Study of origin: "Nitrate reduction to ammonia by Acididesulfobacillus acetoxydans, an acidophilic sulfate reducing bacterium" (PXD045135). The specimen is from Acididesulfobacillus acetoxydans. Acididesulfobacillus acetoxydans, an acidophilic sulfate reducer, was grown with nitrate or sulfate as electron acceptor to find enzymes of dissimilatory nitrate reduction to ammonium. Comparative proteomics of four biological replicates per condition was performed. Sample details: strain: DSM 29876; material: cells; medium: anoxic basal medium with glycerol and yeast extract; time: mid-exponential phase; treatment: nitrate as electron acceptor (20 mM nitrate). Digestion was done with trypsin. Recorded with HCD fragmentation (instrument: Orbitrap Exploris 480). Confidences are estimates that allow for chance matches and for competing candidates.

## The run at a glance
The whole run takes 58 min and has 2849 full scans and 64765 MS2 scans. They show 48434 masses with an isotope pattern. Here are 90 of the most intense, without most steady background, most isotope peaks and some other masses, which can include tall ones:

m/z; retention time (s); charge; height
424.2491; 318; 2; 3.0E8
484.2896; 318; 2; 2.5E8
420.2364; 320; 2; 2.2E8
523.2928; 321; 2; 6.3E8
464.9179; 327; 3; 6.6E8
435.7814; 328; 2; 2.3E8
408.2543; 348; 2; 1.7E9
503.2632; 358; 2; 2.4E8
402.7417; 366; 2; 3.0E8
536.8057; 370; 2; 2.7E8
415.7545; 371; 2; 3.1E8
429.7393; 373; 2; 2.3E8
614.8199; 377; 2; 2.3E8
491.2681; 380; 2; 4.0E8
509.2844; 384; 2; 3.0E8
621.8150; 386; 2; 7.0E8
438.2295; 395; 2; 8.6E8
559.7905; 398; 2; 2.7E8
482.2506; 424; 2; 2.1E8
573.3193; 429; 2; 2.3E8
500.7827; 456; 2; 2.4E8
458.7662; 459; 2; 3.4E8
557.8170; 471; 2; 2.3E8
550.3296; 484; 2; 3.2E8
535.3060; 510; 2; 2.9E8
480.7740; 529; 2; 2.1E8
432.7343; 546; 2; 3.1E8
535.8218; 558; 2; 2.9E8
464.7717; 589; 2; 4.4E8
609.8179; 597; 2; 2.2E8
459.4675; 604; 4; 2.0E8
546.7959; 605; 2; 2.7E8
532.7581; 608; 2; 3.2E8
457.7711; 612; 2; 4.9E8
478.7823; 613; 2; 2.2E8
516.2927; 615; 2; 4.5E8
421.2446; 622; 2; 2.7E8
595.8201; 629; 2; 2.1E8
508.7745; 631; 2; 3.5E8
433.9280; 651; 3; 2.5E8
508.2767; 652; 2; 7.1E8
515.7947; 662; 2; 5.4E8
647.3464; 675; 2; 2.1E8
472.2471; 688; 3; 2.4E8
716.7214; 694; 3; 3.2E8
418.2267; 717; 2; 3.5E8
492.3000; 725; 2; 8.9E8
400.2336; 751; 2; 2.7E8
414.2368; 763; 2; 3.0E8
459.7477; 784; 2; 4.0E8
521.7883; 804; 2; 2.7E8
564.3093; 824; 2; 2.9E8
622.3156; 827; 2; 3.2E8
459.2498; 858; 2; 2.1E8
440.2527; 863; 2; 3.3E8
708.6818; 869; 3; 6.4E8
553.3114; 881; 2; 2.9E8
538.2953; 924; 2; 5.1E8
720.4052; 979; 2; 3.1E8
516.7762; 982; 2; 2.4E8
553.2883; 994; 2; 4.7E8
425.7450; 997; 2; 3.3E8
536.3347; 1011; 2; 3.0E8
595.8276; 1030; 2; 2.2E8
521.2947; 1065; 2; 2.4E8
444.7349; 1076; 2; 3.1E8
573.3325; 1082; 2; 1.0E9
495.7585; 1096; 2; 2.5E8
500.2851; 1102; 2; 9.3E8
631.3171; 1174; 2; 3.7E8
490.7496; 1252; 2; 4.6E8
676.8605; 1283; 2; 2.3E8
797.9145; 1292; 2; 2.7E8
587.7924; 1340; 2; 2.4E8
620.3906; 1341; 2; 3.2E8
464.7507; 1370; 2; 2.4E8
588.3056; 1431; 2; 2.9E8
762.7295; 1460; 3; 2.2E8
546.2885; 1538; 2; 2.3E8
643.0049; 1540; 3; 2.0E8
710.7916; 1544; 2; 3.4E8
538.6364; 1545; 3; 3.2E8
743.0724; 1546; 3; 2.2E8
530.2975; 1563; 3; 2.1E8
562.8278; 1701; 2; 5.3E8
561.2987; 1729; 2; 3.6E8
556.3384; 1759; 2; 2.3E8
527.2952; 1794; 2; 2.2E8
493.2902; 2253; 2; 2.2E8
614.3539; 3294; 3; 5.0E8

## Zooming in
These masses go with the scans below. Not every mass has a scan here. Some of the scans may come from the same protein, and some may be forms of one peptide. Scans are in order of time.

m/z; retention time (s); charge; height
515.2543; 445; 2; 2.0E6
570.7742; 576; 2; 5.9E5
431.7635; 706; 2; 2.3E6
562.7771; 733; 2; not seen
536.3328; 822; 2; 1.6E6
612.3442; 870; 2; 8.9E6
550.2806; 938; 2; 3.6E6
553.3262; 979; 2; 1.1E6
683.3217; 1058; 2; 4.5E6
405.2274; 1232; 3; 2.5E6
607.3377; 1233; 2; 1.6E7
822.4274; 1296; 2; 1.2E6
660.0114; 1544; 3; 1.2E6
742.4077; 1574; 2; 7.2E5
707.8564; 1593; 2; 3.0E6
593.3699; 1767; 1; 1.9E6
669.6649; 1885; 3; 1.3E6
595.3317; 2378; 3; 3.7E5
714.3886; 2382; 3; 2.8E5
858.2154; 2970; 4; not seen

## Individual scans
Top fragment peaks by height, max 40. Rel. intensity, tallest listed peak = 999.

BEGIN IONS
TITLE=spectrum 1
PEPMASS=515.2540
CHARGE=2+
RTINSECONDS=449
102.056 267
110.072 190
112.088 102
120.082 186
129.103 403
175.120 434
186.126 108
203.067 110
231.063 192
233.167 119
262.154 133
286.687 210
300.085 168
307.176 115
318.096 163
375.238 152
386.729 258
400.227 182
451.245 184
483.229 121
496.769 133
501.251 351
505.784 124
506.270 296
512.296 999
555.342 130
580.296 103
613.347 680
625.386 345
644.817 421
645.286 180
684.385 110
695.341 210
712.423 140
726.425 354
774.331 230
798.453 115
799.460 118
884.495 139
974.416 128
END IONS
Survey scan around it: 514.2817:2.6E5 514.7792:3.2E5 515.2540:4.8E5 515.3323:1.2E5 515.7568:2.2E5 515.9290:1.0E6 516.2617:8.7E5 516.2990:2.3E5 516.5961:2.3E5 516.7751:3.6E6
Match: DDSVTHISR (99%)
Source protein: Bacterial regulatory s, gntR protein (DEACI_1973, A0A8S0Y3P3)
Fragment ions:
175.120 y1
262.154 y2
375.238 y3
512.296 y4
613.347 y5
307.176 y5 2+
712.423 y6
400.227 y7 2+
231.063 b2
318.096 b3
300.085 b3-H2O
203.067 a2
110.072 Imm-H
112.088 Imm-R-NH3

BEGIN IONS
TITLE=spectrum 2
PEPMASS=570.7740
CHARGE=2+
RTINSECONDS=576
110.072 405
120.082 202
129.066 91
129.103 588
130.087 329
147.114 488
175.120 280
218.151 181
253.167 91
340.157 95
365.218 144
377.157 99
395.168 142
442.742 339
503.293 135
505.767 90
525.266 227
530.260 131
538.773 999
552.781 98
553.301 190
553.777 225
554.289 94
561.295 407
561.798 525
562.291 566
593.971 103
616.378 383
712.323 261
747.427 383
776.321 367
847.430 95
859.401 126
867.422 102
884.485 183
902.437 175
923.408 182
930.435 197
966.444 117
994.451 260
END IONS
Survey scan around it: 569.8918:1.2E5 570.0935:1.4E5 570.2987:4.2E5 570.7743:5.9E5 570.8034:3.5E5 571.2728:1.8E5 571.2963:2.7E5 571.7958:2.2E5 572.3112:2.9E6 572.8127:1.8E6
Match: M[Oxidation]LERDDFAK (90%)
Source protein: Tyrosine--tRNA ligase (tyrS, A0A8S0XV30)
Fragment ions:
147.114 y1
218.151 y2
365.218 y3
776.321 b6
923.408 b7
994.451 b8
129.103 y1-H2O
130.087 y1-NH3
859.401 b7-CH4SO
930.435 b8-CH4SO
966.444 a8
538.773 prec-CH4SO 2+
120.082 Imm-F

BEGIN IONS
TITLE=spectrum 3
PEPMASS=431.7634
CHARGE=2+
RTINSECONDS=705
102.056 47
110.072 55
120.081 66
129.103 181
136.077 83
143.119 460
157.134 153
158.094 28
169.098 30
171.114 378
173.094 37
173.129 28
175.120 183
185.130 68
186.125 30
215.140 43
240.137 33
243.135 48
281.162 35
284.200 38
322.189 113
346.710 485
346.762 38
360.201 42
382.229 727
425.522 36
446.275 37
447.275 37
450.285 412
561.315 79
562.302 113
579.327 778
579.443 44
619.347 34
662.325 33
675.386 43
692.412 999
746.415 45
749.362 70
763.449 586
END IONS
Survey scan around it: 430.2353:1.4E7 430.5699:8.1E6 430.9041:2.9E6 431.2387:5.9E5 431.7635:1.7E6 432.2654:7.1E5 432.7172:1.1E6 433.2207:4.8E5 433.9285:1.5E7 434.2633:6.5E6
Match: VALEKFR (99%)
Source protein: Stage 0 sporulation protein A homolog (DEACI_3348, A0A8S0W9K8)
Fragment ions:
175.120 y1
322.189 y2
450.285 y3
579.327 y4
692.412 y5
346.710 y5 2+
763.449 y6
382.229 y6 2+
171.114 b2
284.200 b3
158.094 y1-NH3
561.315 y4-H2O
562.302 y4-NH3
281.162 y4-H2O 2+
675.386 y5-NH3
143.119 a2
157.134 int. AL-CO
185.130 int. AL
215.140 int. LE-CO
243.135 int. LE
102.056 Imm-E
120.081 Imm-F

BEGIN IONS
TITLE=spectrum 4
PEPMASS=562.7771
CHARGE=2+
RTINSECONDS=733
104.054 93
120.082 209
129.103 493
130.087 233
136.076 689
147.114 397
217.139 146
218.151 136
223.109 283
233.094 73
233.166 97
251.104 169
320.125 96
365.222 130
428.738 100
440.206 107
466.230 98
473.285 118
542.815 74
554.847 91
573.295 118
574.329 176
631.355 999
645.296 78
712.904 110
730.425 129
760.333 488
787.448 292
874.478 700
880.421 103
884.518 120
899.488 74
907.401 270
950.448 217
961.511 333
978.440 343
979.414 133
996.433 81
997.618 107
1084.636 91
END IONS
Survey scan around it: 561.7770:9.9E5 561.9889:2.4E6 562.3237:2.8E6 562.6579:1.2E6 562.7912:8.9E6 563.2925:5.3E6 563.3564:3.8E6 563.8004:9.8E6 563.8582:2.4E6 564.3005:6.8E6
Compared with scan 2, this peptide measures about 15.99 Da lighter. Recurring here: scan 2's y1, y2 and y3. Shifted by that mass: that scan's b6 to 760.333, b7 to 907.401, b8 to 978.440.
Match: MLERDDFAK (99%)
Source protein: Tyrosine--tRNA ligase (tyrS, A0A8S0XV30)
Fragment ions:
147.114 y1
218.151 y2
365.222 y3
880.421 y7
760.333 b6
907.401 b7
978.440 b8
129.103 y1-H2O
130.087 y1-NH3
217.139 a2
950.448 a8
104.054 Imm-M
120.082 Imm-F

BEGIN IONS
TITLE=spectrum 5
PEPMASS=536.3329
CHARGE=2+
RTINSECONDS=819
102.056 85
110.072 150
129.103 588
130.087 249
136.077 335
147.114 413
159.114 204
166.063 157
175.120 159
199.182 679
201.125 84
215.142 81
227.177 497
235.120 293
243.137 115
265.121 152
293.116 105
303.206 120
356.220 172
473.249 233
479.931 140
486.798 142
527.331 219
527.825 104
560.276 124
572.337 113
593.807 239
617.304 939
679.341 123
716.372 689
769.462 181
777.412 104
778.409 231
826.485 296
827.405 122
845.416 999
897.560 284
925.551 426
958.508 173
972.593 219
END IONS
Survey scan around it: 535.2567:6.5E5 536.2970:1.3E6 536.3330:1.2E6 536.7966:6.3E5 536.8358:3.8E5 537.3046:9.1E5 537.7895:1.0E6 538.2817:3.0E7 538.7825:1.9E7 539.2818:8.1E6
Match: VGTIRIEGVK (99%)
Source protein: Bacterial regulatory s, gntR protein (DEACI_1973, A0A8S0Y3P3)
Fragment ions:
147.114 y1
303.206 y3
972.593 y9
486.798 y9 2+
527.331 b5
769.462 b7
826.485 b8
925.551 b9
130.087 y1-NH3
897.560 y8-H2O
129.103 a2
527.825 prec-NH3 2+
102.056 Imm-E
Probably co-isolated: LLEVGSPNSR, charge 2, m/z 536.30; its peaks: y1 175.120, b2 227.177, b3 356.220, y4 473.249, y6 617.304, y7 716.372, y8 845.416

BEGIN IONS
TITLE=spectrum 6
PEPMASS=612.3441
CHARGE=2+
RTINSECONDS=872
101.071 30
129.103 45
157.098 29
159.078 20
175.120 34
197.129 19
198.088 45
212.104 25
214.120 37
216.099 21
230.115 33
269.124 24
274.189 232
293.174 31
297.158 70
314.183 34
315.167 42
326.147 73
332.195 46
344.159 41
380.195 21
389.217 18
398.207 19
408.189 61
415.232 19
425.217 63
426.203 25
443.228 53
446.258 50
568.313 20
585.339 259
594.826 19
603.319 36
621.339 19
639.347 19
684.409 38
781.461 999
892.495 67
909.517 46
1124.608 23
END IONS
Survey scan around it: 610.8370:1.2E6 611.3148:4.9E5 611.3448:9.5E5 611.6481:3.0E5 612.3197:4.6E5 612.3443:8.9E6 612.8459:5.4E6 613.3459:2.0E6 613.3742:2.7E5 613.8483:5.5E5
Match: VGGTQPVPVDVR (99%)
Source protein: Acetoacetate metabolism regulatory protein AtoC (DEACI_1947, A0A8S0X017)
Fragment ions:
175.120 y1
274.189 y2
389.217 y3
585.339 y5
684.409 y6
781.461 y7
909.517 y8
1124.608 y11
157.098 b2
214.120 b3
315.167 b4
443.228 b5
639.347 b7
568.313 y5-NH3
892.495 y8-NH3
446.258 y8-H2O 2+
297.158 b4-H2O
425.217 b5-H2O
426.203 b5-NH3
621.339 b7-H2O
129.103 a2
415.232 a5
159.078 int. GT
197.129 int. PV
198.088 int. GGT-H2O
212.104 int. TQ-H2O
216.099 int. GGT
230.115 int. TQ
344.159 int. GGTQ
101.071 Imm-Q

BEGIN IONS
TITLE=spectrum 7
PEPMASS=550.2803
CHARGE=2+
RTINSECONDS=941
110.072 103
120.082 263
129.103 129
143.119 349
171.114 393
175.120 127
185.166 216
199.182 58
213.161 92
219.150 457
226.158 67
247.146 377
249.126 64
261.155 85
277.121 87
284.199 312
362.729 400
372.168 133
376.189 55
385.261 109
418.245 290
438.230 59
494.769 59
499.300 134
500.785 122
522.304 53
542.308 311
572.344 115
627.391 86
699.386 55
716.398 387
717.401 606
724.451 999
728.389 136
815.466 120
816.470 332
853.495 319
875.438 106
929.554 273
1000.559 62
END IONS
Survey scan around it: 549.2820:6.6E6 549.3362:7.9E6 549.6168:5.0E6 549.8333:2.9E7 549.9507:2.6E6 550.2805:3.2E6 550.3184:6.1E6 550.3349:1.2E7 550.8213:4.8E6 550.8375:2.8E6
Match: AYHWPGNVR (90%)
Source protein: Acetoacetate metabolism regulatory protein AtoC (DEACI_1947, A0A8S0X017)
Fragment ions:
175.120 y1
542.308 y5
728.389 y6
372.168 b3
110.072 Imm-H
Probably co-isolated: VFEPKNPLR, charge 2, m/z 550.32; its peaks: b2 247.146, b3 376.189, y4 499.300, y5 627.391, y6 724.451, y7 853.495, y8 1000.559

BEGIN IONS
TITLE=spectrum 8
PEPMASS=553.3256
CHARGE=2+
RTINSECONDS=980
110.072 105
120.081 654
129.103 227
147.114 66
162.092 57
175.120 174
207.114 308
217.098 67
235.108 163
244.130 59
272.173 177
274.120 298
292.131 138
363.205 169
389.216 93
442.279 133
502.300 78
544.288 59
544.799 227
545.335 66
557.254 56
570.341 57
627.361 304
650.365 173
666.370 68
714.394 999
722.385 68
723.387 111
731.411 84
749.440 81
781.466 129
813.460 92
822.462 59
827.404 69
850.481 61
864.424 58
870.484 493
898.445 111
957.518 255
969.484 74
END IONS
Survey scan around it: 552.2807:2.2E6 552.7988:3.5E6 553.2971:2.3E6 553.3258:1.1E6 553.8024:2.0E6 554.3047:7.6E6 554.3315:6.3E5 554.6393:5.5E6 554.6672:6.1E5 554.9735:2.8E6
Match: NPIHVVDLAK (90%)
Source protein: RmlD substrate binding domain protein (DEACI_0643, A0A8S0WLG7)
Fragment ions:
147.114 y1
545.335 y5
781.466 y7
129.103 y1-H2O
627.361 y6-NH3
544.288 b5-NH3
870.484 b8-H2O
544.799 prec-NH3 2+
110.072 Imm-H
Probably co-isolated: FSGVSGQGLPR, charge 2, m/z 552.80; its peaks: y1 175.120, b2 235.108, y2 272.173, b3 292.131, y4 442.279, y7 714.394, y8 813.460

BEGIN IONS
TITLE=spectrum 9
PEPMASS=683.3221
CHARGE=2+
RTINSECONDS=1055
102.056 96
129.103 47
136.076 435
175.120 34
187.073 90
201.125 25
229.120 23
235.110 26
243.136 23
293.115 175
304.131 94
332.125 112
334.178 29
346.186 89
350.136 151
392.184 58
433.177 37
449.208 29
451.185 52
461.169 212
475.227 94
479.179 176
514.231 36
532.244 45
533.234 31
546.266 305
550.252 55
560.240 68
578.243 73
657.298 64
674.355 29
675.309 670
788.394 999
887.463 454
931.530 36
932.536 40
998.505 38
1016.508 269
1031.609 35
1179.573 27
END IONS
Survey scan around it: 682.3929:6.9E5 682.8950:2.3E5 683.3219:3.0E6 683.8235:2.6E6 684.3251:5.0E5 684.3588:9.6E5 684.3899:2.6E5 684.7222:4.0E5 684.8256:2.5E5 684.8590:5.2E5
Match: EGYEVIEAENGR (99%)
Source protein: Stage 0 sporulation protein A homolog (DEACI_3348, A0A8S0W9K8)
Fragment ions:
175.120 y1
346.186 y3
475.227 y4
546.266 y5
675.309 y6
788.394 y7
887.463 y8
1016.508 y9
1179.573 y10
187.073 b2
350.136 b3
479.179 b4
578.243 b5
657.298 y6-H2O
998.505 y9-H2O
332.125 b3-H2O
461.169 b4-H2O
560.240 b5-H2O
102.056 a1
451.185 a4
550.252 a5
201.125 int. EV-CO
229.120 int. EV
243.136 int. IE
293.115 int. YE
392.184 int. YEV
449.208 int. GYEV
136.076 Imm-Y

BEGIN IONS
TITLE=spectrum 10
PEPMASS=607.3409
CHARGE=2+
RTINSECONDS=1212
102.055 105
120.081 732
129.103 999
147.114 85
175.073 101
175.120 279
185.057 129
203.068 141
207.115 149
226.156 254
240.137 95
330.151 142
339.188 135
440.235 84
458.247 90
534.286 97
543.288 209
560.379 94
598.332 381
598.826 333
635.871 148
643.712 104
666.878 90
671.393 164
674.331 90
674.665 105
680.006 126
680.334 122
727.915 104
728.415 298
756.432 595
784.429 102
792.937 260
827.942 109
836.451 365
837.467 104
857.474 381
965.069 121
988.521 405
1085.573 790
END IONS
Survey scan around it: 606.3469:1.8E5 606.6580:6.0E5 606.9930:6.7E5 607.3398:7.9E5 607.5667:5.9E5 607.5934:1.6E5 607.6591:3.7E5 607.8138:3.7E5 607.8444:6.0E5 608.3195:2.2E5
Match: KPMTPEELLR (99%)
Source protein: Tyrosine--tRNA ligase (tyrS, A0A8S0XV30)
Fragment ions:
175.120 y1
756.432 y6
857.474 y7
988.521 y8
1085.573 y9
543.288 y9 2+
226.156 b2
458.247 b4
534.286 y9-H2O 2+
339.188 b3-H2O
440.235 b4-H2O
598.332 prec-H2O 2+
598.826 prec-NH3 2+
330.151 int. PMT
102.055 Imm-E

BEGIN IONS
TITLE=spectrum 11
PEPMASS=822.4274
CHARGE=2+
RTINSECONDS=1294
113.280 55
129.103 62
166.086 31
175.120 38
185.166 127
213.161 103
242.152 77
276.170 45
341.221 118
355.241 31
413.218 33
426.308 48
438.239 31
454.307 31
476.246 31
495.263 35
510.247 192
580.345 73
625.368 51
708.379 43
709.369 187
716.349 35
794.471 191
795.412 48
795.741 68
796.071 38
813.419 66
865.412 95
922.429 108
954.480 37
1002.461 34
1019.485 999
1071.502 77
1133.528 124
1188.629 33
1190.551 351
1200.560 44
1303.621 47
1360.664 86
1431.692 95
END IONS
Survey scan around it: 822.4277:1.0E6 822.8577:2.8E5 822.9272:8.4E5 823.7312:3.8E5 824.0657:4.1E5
Match: VIAGLGNPGPEYAETR (99%)
Source protein: Peptidyl-tRNA hydrolase (pth, A0A8S0Y1S6)
Fragment ions:
175.120 y1
276.170 y2
476.246 y4
865.412 y7
922.429 y8
1019.485 y9
510.247 y9 2+
1133.528 y10
1190.551 y11
1303.621 y12
1360.664 y13
1431.692 y14
716.349 y14 2+
213.161 b2
341.221 b4
454.307 b5
625.368 b7
1002.461 y9-NH3
185.166 a2
426.308 a5
813.419 prec-H2O 2+
242.152 int. IAG

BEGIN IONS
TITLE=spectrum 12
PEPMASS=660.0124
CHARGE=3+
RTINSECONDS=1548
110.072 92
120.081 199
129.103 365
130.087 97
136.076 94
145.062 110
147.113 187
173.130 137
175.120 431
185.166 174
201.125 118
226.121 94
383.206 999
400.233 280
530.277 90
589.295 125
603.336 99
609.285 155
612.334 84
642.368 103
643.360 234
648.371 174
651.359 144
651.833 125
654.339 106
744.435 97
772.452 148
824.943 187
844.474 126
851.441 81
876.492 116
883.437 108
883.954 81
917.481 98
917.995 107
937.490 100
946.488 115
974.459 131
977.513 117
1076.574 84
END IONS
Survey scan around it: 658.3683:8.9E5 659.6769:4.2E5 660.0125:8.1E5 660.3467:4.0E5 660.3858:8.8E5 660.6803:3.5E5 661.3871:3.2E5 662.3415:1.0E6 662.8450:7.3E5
Match: SGGQMDRIEKDIAYGPLK (90%)
Source protein: Stage 0 sporulation protein A homolog (DEACI_3348, A0A8S0W9K8)
Fragment ions:
147.113 y1
648.371 y6
876.492 y8
824.943 y14 2+
917.481 y16 2+
145.062 b2
609.285 b11 2+
129.103 y1-H2O
130.087 y1-NH3
744.435 y7-NH3
937.490 y17-NH3 2+
654.339 prec-NH3 3+
136.076 Imm-Y

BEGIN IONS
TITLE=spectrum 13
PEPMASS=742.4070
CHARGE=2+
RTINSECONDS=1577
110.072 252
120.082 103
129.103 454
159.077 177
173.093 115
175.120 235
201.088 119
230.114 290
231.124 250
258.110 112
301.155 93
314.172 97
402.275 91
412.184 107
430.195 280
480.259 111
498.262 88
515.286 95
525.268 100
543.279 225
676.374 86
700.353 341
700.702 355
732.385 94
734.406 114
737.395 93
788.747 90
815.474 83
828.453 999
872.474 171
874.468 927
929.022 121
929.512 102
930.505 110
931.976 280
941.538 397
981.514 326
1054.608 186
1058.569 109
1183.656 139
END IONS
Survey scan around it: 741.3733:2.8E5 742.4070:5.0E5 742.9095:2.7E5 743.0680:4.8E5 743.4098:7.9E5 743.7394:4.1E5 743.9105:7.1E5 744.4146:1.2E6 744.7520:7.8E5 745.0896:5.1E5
Match: TGAAEIIPEAELAAK (99%)
Source protein: Tyrosine--tRNA ligase (tyrS, A0A8S0XV30)
Fragment ions:
402.275 y4
828.453 y8
941.538 y9
1054.608 y10
1183.656 y11
159.077 b2
230.114 b3
301.155 b4
430.195 b5
543.279 b6
129.103 y1-H2O
412.184 b5-H2O
525.268 b6-H2O
515.286 a6
314.172 int. AEI
Probably co-isolated: AEGLIKDVETIQDDKQGVIR, charge 3, m/z 743.07; its peaks: y1 175.120, b2 201.088, b3 258.110, y7 815.474, y8 930.505, y9 1058.569

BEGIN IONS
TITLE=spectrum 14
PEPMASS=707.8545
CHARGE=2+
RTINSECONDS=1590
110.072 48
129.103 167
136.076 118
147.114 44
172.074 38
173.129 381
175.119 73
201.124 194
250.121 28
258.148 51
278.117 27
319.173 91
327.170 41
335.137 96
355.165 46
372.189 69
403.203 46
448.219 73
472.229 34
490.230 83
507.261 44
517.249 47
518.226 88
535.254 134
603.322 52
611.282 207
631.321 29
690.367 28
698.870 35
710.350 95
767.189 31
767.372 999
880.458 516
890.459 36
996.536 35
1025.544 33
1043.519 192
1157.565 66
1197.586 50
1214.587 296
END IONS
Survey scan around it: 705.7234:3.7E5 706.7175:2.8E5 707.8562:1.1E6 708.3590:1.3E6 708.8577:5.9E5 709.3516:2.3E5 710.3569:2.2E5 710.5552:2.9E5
Match: SLGNYIGVYESGR (99%)
Source protein: Tyrosine--tRNA ligase (tyrS, A0A8S0XV30)
Fragment ions:
175.119 y1
319.173 y3
448.219 y4
611.282 y5
710.350 y6
767.372 y7
880.458 y8
1043.519 y9
1157.565 y10
1214.587 y11
201.124 b2
258.148 b3
372.189 b4
535.254 b5
355.165 b4-NH3
518.226 b5-NH3
173.129 a2
507.261 a5
172.074 int. GN
250.121 int. NY-CO
278.117 int. NY
335.137 int. GNY
136.076 Imm-Y

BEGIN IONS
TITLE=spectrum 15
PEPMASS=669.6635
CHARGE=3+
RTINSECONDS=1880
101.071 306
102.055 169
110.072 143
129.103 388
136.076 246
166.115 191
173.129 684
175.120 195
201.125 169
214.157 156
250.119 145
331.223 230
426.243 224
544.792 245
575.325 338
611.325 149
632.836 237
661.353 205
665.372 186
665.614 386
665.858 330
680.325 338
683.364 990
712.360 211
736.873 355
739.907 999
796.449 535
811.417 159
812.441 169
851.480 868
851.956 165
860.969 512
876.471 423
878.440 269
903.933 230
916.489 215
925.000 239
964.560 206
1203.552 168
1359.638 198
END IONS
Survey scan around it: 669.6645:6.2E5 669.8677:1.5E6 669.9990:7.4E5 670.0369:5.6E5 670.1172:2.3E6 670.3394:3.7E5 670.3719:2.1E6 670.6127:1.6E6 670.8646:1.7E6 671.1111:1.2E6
Compared with scan 14, this peptide measures about 592.27 Da heavier. Recurring here: that scan's b2. Shifted by that mass: that scan's y5 to 1203.552 (y10 here), y7 to 1359.638 (y12 here).
Match: SLGNYIGVYESGREMFGK (60%)
Source protein: Tyrosine--tRNA ligase (tyrS, A0A8S0XV30), if the peptide is right
Fragment ions:
1203.552 y10
1359.638 y12
680.325 y12 2+
736.873 y13 2+
903.933 y16 2+
201.125 b2
129.103 y1-H2O
173.129 a2
102.055 Imm-E
136.076 Imm-Y

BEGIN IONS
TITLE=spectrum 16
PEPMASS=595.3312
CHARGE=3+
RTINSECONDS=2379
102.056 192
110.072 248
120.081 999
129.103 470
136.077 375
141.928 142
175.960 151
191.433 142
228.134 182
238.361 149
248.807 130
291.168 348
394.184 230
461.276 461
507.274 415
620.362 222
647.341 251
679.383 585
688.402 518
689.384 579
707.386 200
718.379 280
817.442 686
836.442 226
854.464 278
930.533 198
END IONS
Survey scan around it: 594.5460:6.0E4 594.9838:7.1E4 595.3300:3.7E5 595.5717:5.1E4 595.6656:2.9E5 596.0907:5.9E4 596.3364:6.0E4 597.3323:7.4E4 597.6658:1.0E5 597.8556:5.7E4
Match: HQQILSFIENLGIGSK (99%)
Source protein: Bacterial regulatory s, gntR protein (DEACI_1973, A0A8S0Y3P3)
Fragment ions:
291.168 y3
461.276 y5
688.402 y7
817.442 y8
930.533 y9
394.184 b3
507.274 b4
620.362 b5
707.386 b6
854.464 b7
129.103 y1-H2O
689.384 b6-H2O
836.442 b7-H2O
228.134 int. NL
102.056 Imm-E
110.072 Imm-H
120.081 Imm-F

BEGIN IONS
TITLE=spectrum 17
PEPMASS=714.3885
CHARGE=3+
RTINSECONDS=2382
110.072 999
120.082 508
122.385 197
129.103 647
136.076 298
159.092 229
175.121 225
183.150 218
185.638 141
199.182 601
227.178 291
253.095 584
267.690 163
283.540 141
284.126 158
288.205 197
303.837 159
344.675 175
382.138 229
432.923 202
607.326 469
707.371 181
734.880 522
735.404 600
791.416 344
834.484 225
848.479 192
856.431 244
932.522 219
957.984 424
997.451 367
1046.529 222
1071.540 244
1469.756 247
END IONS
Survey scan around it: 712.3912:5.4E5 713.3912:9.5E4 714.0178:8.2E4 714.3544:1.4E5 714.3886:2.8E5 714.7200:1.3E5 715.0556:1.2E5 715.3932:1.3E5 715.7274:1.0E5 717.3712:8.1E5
Match: ILGFELGADDYLVKPFSTR (90%)
Source protein: Stage 0 sporulation protein A homolog (DEACI_3348, A0A8S0W9K8)
Fragment ions:
175.121 y1
607.326 y5
735.404 y6
834.484 y7
734.880 y13 2+
791.416 y14 2+
957.984 y17 2+
227.178 b2
199.182 a2
120.082 Imm-F
136.076 Imm-Y

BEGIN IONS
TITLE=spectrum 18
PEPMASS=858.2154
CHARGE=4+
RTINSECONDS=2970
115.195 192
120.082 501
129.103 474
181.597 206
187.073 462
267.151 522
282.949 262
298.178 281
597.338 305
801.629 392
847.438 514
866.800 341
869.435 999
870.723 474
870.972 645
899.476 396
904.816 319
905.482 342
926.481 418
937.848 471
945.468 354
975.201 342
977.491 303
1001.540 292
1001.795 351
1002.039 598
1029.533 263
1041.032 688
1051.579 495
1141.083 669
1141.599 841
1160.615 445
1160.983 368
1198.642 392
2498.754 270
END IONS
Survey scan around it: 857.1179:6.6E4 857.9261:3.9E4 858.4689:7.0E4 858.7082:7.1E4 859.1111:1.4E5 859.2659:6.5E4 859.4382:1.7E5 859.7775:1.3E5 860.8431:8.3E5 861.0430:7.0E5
Match: unassigned

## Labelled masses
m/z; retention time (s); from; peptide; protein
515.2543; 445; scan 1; DDSVTHISR; Bacterial regulatory s, gntR protein (A0A8S0Y3P3)
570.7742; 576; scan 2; M[Oxidation]LERDDFAK; tyrS
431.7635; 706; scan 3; VALEKFR; Stage 0 sporulation protein A homolog (A0A8S0W9K8)
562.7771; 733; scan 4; MLERDDFAK; tyrS
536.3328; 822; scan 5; VGTIRIEGVK; Bacterial regulatory s, gntR protein (A0A8S0Y3P3)
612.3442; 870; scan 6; VGGTQPVPVDVR; Acetoacetate metabolism regulatory protein AtoC (A0A8S0X017)
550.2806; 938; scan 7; AYHWPGNVR; Acetoacetate metabolism regulatory protein AtoC (A0A8S0X017)
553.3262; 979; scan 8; NPIHVVDLAK; RmlD substrate binding domain protein (A0A8S0WLG7)
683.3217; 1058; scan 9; EGYEVIEAENGR; Stage 0 sporulation protein A homolog (A0A8S0W9K8)
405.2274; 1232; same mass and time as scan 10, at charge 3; KPMTPEELLR; tyrS
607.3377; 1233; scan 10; KPMTPEELLR; tyrS
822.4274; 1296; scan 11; VIAGLGNPGPEYAETR; pth
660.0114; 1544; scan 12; SGGQMDRIEKDIAYGPLK; Stage 0 sporulation protein A homolog (A0A8S0W9K8)
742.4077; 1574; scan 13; TGAAEIIPEAELAAK; tyrS
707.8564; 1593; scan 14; SLGNYIGVYESGR; tyrS
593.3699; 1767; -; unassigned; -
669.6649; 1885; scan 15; SLGNYIGVYESGREMFGK (uncertain); tyrS, if the peptide is right
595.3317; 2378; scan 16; HQQILSFIENLGIGSK; Bacterial regulatory s, gntR protein (A0A8S0Y3P3)
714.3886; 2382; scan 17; ILGFELGADDYLVKPFSTR; Stage 0 sporulation protein A homolog (A0A8S0W9K8)
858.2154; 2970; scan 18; unassigned; -

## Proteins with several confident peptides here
- Scans 1, 5 and 16: 3 peptides of Bacterial regulatory s, gntR protein (DEACI_1973, A0A8S0Y3P3). These scans cover residues 6-21, 57-66 and 265-273 of its 438 residues.
- Scans 2, 4, 10, 13 and 14: 4 peptides of Tyrosine--tRNA ligase (tyrS, A0A8S0XV30). These scans cover residues 70-84, 151-160, 207-215 and 291-303 of its 463 residues. Scan 15 may belong here too.
- Scans 3, 9, 12 and 17: 4 peptides of Stage 0 sporulation protein A homolog (DEACI_3348, A0A8S0W9K8). These scans cover residues 24-42, 88-106 and 119-136 of its 227 residues.
- Scans 6 and 7: 2 peptides of Acetoacetate metabolism regulatory protein AtoC (DEACI_1947, A0A8S0X017). These scans cover residues 392-403 and 478-486 of its 579 residues.